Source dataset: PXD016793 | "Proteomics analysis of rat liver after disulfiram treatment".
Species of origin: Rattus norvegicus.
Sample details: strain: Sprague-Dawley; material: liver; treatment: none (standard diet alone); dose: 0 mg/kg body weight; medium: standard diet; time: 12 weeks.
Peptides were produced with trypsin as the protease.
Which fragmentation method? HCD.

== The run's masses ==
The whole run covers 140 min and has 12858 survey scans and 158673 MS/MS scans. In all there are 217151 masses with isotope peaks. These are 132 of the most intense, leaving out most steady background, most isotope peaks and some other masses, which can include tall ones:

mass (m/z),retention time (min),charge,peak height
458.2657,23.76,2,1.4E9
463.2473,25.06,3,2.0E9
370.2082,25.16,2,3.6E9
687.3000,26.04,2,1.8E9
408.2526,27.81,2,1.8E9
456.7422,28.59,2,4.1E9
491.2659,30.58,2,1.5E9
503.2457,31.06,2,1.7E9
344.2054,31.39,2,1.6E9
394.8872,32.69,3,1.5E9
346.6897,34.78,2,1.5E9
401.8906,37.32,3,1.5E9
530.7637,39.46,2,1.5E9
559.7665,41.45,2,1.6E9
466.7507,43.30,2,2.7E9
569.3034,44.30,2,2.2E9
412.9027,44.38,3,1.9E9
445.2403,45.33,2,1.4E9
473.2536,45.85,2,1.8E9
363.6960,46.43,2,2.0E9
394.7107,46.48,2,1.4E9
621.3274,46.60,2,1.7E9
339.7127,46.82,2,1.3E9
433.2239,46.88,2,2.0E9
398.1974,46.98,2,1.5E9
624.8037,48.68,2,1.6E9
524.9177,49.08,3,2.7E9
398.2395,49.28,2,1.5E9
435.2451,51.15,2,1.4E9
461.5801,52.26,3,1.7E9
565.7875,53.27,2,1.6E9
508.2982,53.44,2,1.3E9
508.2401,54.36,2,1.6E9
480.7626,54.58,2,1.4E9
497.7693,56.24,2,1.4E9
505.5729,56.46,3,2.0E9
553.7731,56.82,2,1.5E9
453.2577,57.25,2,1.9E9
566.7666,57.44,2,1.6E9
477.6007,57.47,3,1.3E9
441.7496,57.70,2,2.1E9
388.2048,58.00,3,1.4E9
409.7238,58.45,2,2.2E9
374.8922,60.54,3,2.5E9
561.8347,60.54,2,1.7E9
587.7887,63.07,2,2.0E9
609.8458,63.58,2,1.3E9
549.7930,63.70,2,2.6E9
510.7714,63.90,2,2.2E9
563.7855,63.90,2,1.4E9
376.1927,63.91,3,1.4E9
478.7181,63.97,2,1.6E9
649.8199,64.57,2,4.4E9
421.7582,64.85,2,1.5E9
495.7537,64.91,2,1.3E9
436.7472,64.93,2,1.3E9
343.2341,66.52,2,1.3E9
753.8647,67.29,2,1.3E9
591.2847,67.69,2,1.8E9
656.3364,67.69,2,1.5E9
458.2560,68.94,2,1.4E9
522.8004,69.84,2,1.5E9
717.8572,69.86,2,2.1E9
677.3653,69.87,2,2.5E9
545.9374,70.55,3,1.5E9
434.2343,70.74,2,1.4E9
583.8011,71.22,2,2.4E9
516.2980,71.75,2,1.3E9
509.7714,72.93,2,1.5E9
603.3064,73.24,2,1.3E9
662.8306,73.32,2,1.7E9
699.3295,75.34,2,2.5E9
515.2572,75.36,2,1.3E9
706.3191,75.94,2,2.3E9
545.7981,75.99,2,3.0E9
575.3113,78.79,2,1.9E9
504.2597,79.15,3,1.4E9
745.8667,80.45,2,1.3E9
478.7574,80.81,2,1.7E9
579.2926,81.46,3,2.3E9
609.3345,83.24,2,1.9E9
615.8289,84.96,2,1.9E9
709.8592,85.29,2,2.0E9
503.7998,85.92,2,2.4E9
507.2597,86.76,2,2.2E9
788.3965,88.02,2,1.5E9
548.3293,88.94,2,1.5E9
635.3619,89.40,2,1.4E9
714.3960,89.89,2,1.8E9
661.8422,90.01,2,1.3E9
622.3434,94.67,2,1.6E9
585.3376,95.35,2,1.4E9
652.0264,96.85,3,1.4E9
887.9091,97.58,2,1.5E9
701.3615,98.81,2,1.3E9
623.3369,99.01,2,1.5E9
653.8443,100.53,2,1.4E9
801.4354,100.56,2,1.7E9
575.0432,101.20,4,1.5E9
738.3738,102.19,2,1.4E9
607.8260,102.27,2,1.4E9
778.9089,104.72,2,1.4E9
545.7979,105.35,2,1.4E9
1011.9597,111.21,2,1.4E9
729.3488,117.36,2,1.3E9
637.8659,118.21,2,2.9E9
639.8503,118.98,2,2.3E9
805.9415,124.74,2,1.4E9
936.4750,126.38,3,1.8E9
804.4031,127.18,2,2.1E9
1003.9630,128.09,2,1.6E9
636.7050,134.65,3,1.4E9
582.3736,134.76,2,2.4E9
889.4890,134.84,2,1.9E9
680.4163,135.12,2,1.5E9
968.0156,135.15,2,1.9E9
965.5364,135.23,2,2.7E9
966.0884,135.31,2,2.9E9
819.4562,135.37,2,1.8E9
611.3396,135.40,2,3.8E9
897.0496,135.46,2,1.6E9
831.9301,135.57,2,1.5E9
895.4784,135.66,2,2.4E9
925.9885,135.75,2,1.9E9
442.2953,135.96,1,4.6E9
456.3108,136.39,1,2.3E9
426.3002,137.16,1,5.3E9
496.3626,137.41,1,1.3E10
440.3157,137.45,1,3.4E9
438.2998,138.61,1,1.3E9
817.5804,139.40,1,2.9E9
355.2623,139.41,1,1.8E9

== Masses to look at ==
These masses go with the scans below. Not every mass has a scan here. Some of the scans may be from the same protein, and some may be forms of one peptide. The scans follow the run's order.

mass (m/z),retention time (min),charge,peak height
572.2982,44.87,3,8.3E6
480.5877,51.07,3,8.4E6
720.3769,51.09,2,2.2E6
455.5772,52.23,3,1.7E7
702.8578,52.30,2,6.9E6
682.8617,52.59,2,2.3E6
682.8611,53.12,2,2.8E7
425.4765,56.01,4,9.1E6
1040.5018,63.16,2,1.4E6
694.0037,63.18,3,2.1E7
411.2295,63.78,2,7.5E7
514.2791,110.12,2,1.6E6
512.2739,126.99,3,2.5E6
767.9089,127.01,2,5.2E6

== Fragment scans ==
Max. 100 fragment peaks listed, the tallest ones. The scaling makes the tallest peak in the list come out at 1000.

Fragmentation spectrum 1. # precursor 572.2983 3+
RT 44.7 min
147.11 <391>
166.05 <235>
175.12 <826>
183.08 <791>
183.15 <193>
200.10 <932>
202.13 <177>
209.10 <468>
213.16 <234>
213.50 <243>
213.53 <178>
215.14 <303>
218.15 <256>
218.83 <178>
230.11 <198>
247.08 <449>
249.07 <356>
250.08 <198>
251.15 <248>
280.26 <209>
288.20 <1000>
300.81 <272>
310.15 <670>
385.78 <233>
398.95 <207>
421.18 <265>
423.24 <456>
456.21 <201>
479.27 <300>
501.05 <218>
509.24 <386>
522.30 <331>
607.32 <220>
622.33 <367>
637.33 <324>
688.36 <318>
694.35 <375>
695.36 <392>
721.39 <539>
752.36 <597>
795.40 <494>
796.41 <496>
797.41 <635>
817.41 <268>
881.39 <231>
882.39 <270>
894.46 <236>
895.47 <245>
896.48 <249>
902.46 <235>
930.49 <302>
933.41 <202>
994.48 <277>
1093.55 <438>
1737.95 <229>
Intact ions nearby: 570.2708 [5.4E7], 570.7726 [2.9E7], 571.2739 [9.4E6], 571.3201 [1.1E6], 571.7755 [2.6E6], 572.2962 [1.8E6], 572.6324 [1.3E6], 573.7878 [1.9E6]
Annotation: y1 +K 147.11, y3 +K[Carbamidomethyl]M[Oxidation] 479.27, y5 +GT 637.33, y6 +D 752.36, y7 +E 881.39, y8 +L 994.48, y9 +V 1093.55, b2 +AQ 200.10, b5 +TAH 509.24, b6 +I 622.33, b7 +V 721.39, y6-CH4SO 688.36, y8-CH4SO 930.49, b2-NH3 183.08, TAH internal 310.15, TAHI internal 423.24
Best hit: AQTAHIVLEDGTK[Carbamidomethyl]M[Oxidation]K - 0.70
From: Carbamoyl-phosphate synthase [ammonia], mitochondrial (Cps1, P07756), if the peptide is right

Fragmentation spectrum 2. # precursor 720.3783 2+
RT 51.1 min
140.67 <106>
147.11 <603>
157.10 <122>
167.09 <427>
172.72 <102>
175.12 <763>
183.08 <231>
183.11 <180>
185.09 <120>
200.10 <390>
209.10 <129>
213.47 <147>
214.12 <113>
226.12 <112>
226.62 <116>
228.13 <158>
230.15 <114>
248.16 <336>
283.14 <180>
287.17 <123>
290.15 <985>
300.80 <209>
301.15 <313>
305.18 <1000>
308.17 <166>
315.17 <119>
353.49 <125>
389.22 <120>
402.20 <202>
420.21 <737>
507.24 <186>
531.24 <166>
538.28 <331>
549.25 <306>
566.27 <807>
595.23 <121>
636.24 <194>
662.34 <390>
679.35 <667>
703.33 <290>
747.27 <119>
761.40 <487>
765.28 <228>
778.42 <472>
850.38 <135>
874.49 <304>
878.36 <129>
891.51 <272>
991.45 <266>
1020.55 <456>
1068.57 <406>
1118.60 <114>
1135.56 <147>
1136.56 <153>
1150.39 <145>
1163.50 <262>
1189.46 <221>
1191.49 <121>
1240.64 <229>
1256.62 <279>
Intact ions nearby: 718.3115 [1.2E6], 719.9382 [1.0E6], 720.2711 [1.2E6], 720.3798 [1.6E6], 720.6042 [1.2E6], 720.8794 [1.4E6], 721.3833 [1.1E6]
Annotation: y1 +K 147.11, y2 +T 248.16, y3 +G 305.18, y4 +D 420.21, y5 +E 549.25, y6 +L 662.34, y7 +V 761.40, y8 +I 874.49, y9 +H[Carbamidomethyl] 1068.57, y11 +TA 1240.64, b2 +AQ 200.10, b3 +T 301.15, b5 +AH[Carbamidomethyl] 566.27, b6 +I 679.35, b7 +V 778.42, b8 +L 891.51, b9 +E 1020.55, b10 +D 1135.56, y2-H2O 230.15, y3-H2O 287.17, y4-H2O 402.20, y5-H2O 531.24, b2-NH3 183.08, b3-H2O 283.14, a5 538.28, H[Carbamidomethyl]I internal 308.17, b10+i 1136.56
Best hit: AQTAH[Carbamidomethyl]IVLEDGTK - 0.90
From: Carbamoyl-phosphate synthase [ammonia], mitochondrial (Cps1, P07756)

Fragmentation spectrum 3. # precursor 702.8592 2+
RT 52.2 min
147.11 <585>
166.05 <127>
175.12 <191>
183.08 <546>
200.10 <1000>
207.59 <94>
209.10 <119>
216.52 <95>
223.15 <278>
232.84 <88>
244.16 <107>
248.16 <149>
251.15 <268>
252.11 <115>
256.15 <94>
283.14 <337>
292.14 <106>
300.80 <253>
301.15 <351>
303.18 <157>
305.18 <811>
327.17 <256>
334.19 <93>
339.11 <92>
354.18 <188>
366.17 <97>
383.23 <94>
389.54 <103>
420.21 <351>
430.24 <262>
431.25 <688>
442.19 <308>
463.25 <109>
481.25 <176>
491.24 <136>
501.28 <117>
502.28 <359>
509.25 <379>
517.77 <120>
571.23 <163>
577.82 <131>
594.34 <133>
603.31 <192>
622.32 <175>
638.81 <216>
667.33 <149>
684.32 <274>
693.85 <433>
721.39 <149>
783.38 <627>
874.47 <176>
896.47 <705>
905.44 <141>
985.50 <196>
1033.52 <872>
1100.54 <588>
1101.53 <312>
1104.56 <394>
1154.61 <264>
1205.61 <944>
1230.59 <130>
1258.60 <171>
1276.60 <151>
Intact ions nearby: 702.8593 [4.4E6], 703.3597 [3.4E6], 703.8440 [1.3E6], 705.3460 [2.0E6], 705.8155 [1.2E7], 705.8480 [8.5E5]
Relative to scan 2, the neutral mass is about 35.04 Da lighter. The peaks in common include that scan's b2, b3, y1, y2, y3 and y4. Shifted by that mass: scan 2's b9 to 985.50, b10 to 1100.54, y9 to 1033.52, y11 to 1205.61.
Annotation: y1 +K 147.11, y2 +T 248.16, y3 +G 305.18, y4 +D 420.21, y5 +E[Cation:Na] 571.23, y6 +L 684.32, y7 +V 783.38, y8 +I 896.47, y9 +H 1033.52, y10 +A 1104.56, y11 +T 1205.61, y11^2 603.31, b2 +AQ 200.10, b3 +T 301.15, b5 +AH 509.25, b6 +I 622.32, b7 +V 721.39, b9 +LE[Cation:Na] 985.50, b10 +D 1100.54, b12 +GT 1258.60, b2-NH3 183.08, b3-H2O 283.14, b4-H2O 354.18, b5-H2O 491.24, a5 481.25, a6 594.34, precursor-H2O^2 693.85, AH internal 209.10, HI-CO internal 223.15, HI internal 251.15
Best hit: AQTAHIVLEDGTK with a sodium ion in place of a proton (+21.982 Da) (unlocalised) - 0.90
From: Carbamoyl-phosphate synthase [ammonia], mitochondrial (Cps1, P07756)

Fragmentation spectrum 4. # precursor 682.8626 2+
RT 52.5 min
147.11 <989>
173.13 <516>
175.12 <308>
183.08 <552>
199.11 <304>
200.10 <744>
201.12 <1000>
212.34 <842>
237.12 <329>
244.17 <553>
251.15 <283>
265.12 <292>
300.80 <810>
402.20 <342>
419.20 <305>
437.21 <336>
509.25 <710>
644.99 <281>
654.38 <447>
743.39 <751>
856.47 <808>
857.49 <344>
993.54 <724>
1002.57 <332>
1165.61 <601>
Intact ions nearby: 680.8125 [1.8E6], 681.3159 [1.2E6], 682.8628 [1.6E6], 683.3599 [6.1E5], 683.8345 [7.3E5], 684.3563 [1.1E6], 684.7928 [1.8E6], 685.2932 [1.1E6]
Compared with scan 2, the neutral mass is about 75.03 Da lighter. The peaks in common include scan 2's b2 and y1. Shifted by that mass: that scan's y9 to 993.54, y11 to 1165.61.
Annotation: y1 +K 147.11, y4 +D[Dehydrated]GT 402.20, y7 +VLE 743.39, y8 +I 856.47, y9 +H 993.54, y11 +TA 1165.61, b2 +AQ 200.10, b5 +TAH 509.25, b2-NH3 183.08, HI internal 251.15
Best hit: AQTAHIVLED[Dehydrated]GTK - 0.55; alternatively AQTAHIVLEDGT[Dehydrated]K - 0.30
Positional isomers that this scan does not fully resolve.
From: Carbamoyl-phosphate synthase [ammonia], mitochondrial (Cps1, P07756)

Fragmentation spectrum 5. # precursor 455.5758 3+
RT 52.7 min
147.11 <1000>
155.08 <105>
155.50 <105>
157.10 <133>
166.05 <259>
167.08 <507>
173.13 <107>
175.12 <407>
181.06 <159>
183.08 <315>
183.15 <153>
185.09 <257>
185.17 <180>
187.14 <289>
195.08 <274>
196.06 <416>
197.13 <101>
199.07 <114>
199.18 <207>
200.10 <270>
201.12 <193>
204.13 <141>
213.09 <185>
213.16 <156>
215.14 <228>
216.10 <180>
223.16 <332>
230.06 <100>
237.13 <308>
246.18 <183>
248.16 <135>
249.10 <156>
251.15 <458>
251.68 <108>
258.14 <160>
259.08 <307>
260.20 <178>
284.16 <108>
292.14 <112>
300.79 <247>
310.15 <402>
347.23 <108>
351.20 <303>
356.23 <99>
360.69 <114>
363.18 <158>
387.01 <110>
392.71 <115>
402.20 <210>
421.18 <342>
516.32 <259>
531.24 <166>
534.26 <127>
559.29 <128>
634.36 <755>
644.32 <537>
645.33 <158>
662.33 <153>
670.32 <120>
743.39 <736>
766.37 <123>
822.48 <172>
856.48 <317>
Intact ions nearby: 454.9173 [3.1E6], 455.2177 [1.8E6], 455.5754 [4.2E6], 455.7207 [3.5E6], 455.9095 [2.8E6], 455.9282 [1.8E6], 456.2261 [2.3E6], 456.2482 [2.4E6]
Against scan 2, the neutral mass is about 75.04 Da lighter. The peaks in common include scan 2's b2, y1 and y2.
Annotation: y1 +K 147.11, y2 +T 248.16, y4 +D[Dehydrated]G 402.20, y5 +E 531.24, y6 +L 644.32, y7 +V 743.39, y8 +I 856.48, b2 +AQ 200.10, b11^2 559.29, b2-NH3 183.08, TAH-H2O internal 292.14, TAH internal 310.15
Best hit: AQTAHIVLED[Dehydrated]GTK - 0.75; alternatively AQTAHIVLEDGT[Dehydrated]K - 0.10
Positional isomers that this scan does not fully resolve.
From: Carbamoyl-phosphate synthase [ammonia], mitochondrial (Cps1, P07756)

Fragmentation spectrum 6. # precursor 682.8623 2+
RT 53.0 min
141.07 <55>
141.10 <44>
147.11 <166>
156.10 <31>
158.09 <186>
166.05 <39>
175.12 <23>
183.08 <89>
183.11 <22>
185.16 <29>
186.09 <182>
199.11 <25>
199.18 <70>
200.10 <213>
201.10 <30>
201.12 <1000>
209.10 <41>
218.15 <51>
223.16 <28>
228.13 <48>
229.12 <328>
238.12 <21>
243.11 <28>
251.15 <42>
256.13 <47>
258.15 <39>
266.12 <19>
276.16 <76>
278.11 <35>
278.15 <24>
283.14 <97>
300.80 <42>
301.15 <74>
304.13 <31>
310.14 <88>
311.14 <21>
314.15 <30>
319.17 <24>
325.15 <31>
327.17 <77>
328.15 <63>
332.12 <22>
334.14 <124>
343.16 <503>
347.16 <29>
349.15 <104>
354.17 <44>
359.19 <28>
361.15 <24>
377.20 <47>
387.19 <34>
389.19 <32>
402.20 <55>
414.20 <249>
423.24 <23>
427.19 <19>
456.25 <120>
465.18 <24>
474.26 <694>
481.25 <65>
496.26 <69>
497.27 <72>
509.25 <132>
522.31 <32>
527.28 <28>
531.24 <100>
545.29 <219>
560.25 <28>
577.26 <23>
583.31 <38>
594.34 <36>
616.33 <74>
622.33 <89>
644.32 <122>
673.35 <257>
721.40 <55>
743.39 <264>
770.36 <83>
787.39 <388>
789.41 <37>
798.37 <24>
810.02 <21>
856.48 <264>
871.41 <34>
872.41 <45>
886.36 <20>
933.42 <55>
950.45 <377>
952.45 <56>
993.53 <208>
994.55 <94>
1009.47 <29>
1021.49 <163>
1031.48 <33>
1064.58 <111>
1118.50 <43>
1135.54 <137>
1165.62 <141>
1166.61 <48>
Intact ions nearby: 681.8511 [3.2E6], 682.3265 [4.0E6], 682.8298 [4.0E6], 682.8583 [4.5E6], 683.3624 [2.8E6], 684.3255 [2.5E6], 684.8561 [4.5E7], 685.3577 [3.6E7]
Relative to scan 2, the neutral mass is about 75.03 Da lighter. The peaks in common include that scan's b2, b3 and y1. Shifted by that mass: that scan's y9 to 993.53, y11 to 1165.62.
Annotation: y1 +K 147.11, y4 +D[Dehydrated]GT 402.20, y5 +E 531.24, y6 +L 644.32, y7 +V 743.39, y8 +I 856.48, y9 +H 993.53, y9^2 497.27, y10 +A 1064.58, y11 +T 1165.62, y11^2 583.31, b2 +AQ 200.10, b3 +T 301.15, b5 +AH 509.25, b6 +I 622.33, b7 +V 721.40, b2-NH3 183.08, b3-H2O 283.14, b4-H2O 354.17, a5 481.25, a6 594.34, TAHI internal 423.24
Best hit: AQTAHIVLED[Dehydrated]GTK - 0.55; alternatively AQTAHIVLEDGT[Dehydrated]K - 0.30
Positional isomers that this scan does not fully resolve.
From: Carbamoyl-phosphate synthase [ammonia], mitochondrial (Cps1, P07756)

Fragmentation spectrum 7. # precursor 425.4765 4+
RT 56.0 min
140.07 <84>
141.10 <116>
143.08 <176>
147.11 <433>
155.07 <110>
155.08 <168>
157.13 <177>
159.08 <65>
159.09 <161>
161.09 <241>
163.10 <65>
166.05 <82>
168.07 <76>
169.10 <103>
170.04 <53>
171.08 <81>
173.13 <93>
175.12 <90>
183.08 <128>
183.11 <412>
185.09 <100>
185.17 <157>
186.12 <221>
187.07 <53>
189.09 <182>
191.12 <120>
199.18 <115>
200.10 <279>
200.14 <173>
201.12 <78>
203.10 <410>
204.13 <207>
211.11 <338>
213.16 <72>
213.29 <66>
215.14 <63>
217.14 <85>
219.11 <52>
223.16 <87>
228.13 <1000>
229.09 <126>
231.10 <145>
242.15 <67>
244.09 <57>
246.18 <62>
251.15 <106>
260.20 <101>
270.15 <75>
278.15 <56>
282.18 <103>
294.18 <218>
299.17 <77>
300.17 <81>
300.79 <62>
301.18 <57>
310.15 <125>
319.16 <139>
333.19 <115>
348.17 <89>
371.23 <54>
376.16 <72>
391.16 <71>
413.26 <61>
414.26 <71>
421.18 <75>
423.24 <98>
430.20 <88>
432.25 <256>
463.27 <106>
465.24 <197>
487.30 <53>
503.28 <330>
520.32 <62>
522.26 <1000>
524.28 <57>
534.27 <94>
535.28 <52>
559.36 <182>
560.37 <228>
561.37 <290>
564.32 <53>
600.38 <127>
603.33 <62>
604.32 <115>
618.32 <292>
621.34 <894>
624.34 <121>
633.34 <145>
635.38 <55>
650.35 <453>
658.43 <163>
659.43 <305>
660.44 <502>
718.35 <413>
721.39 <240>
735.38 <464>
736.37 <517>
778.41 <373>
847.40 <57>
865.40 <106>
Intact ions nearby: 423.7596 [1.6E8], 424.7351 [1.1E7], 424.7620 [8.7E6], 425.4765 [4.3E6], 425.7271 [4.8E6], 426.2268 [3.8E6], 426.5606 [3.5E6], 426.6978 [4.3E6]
Relative to scan 2, the neutral mass is about 259.13 Da heavier. Recurring here: that scan's b2 and y1. Moved by the same mass: scan 2's y3 to 564.32 (y4 here).
Annotation: y1 +K 147.11, y2 +M 278.15, y3 +K[Carbamidomethyl] 463.27, y4 +T 564.32, y5 +G 621.34, y6 +D 736.37, y7 +E 865.40, b2 +AQ 200.10, b7 721.39, y5-H2O 603.33, y6-H2O 718.35, y7-H2O 847.40, b2-NH3 183.08, b6-H2O 604.32
Best hit: AQTAHIVLEDGTK[Carbamidomethyl]MK - 0.70
From: Carbamoyl-phosphate synthase [ammonia], mitochondrial (Cps1, P07756), if the peptide is right

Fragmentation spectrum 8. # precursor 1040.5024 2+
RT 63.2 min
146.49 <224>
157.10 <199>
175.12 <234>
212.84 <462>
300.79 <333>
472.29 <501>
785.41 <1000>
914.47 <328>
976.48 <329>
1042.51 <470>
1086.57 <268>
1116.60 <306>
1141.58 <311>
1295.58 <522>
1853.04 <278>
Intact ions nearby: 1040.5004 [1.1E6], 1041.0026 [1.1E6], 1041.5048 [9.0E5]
Annotation: y1 +R 175.12, y4 +PSL 472.29, y7 +PSE 785.41, y8 +E 914.47, y9 +Q 1042.51, y10 +V 1141.58, b13 1295.58
Best hit: TTSPATDAGHVQEPSEPSLR - 0.90
From: Aminoacyl tRNA synthase complex-interacting multifunctional protein 2 (Aimp2, Q32PX2)

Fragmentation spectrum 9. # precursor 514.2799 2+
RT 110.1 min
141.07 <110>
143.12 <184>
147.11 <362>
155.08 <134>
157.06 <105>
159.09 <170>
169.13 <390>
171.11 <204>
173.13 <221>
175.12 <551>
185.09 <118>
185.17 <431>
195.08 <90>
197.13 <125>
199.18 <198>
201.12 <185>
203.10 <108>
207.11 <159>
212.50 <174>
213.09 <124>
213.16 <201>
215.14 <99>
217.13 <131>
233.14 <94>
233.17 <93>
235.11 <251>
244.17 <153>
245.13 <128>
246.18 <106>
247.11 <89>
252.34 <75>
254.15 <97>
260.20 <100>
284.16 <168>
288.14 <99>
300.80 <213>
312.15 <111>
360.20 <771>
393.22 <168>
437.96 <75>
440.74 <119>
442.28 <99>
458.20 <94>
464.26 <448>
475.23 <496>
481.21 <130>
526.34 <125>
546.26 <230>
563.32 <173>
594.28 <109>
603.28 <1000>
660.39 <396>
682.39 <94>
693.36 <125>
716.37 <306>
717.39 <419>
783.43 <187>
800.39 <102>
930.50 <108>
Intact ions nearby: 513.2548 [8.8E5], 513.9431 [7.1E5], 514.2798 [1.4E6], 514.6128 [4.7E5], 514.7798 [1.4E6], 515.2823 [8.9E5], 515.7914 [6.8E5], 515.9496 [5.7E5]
Annotation: -
Best hit: unassigned

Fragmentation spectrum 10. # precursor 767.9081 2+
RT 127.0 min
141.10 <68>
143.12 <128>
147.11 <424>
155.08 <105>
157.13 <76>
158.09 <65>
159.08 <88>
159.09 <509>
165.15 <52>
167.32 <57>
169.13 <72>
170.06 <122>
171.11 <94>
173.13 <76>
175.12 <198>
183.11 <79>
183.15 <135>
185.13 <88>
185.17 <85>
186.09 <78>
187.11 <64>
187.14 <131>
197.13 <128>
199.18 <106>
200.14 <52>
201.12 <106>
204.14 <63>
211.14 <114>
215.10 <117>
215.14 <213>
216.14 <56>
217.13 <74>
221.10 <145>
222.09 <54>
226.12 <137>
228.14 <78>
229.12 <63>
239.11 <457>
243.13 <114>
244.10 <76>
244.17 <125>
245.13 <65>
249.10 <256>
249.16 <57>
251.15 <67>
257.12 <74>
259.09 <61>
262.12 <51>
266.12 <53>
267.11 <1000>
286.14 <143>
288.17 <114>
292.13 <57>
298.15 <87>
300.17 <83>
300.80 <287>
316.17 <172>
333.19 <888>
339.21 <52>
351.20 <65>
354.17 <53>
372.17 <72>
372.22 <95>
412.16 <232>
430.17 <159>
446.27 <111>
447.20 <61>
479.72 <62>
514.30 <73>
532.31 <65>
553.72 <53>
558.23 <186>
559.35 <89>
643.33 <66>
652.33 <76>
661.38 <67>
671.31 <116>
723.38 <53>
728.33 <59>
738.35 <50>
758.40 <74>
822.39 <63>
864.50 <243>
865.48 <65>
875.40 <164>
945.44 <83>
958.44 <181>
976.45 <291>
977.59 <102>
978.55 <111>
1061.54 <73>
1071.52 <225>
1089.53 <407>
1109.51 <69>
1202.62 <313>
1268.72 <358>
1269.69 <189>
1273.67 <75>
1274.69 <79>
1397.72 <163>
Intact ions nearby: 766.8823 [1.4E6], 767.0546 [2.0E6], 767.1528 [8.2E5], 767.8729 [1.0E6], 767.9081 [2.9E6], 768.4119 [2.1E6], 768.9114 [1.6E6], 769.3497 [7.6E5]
Annotation: y1 +K 147.11, y2 +W 333.19, y3 +I 446.27, y4 +L 559.35, y7 +GFT 864.50, y8 +L 977.59, y10 +YQ 1268.72, y11 +E 1397.72, b2 +HE 267.11, b3 +Y 430.17, b4 +Q 558.23, b5 +L 671.31, b6 +G 728.33, b7 +F 875.40, b8 +T 976.45, b9 +L 1089.53, b10 +I 1202.62, y2-NH3 316.17, b2-H2O 249.10, b3-H2O 412.16, b8-H2O 958.44, b8-H2O^2 479.72, b9-H2O 1071.52, a2 239.11, a9 1061.54, LG-CO internal 143.12, LG internal 171.11, TL-CO internal 187.14, TL-H2O internal 197.13, TL internal 215.14, IW internal 300.17, TLIW internal 514.30, immonium W 159.09
Best hit: HEYQLGFTLIWK - 0.99
From: Aminoacyl tRNA synthase complex-interacting multifunctional protein 2 (Aimp2, Q32PX2)

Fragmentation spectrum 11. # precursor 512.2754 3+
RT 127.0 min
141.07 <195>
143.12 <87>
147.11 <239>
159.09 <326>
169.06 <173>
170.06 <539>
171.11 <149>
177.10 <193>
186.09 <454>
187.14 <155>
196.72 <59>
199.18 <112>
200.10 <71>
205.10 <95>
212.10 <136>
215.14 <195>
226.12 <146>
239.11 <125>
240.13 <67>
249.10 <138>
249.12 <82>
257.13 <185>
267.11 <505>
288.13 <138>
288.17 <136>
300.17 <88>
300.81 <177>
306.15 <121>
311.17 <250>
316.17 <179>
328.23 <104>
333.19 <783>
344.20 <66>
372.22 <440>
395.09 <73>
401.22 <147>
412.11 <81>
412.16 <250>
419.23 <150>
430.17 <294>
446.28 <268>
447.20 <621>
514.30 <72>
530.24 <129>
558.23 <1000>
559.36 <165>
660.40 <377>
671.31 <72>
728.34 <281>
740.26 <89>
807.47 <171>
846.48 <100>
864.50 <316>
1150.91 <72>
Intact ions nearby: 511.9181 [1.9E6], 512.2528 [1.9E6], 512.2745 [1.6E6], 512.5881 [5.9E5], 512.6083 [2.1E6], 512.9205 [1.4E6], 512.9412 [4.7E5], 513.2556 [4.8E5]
The same neutral mass as scan 10, in a different charge state and at about the same time. Recurring here: that scan's b4, b5, b6, y1, y2, y3, y4 and y7.
Annotation: y1 +K 147.11, y2 +W 333.19, y3 +I 446.28, y4 +L 559.36, y5 +T 660.40, y6 +F 807.47, y7 +G 864.50, b2 +HE 267.11, b3 +Y 430.17, b4 +Q 558.23, b5 +L 671.31, b6 +G 728.34, y2-NH3 316.17, y7-H2O 846.48, b2-H2O 249.10, b3-H2O 412.16, a2 239.11, a4 530.24, LG-CO internal 143.12, LG internal 171.11, GF-CO internal 177.10, TL-CO internal 187.14, GF internal 205.10, TL internal 215.14, FT internal 249.12, GFT-H2O internal 288.13, IW internal 300.17, GFT internal 306.15, LGFT internal 419.23, TLIW internal 514.30, immonium W 159.09
Best hit: HEYQLGFTLIWK - 0.99
From: Aminoacyl tRNA synthase complex-interacting multifunctional protein 2 (Aimp2, Q32PX2)

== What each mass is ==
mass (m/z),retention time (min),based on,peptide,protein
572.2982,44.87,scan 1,AQTAHIVLEDGTK[Carbamidomethyl]M[Oxidation]K (uncertain),"Cps1, if the peptide is right"
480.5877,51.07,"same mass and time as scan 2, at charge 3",AQTAH[Carbamidomethyl]IVLEDGTK,Cps1
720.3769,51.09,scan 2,AQTAH[Carbamidomethyl]IVLEDGTK,Cps1
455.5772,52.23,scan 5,AQTAHIVLED[Dehydrated]GTK (site uncertain),Cps1
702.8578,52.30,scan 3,"AQTAHIVLEDGTK and a sodium ion in place of a proton (+21.982 Da), position not fixed by the fragments",Cps1
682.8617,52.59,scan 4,AQTAHIVLED[Dehydrated]GTK (site uncertain),Cps1
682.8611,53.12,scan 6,AQTAHIVLED[Dehydrated]GTK (site uncertain),Cps1
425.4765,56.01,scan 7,AQTAHIVLEDGTK[Carbamidomethyl]MK (uncertain),"Cps1, if the peptide is right"
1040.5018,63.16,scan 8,TTSPATDAGHVQEPSEPSLR,Aimp2
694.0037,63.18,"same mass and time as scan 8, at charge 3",TTSPATDAGHVQEPSEPSLR,Aimp2
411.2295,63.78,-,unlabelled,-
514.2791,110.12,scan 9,unlabelled,-
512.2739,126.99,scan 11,HEYQLGFTLIWK,Aimp2
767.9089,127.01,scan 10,HEYQLGFTLIWK,Aimp2

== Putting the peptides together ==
- Scans 8, 10 and 11: 2 peptides of Aminoacyl tRNA synthase complex-interacting multifunctional protein 2 (Aimp2, Q32PX2). These scans cover residues 34-53 and 179-190 of its 320 residues.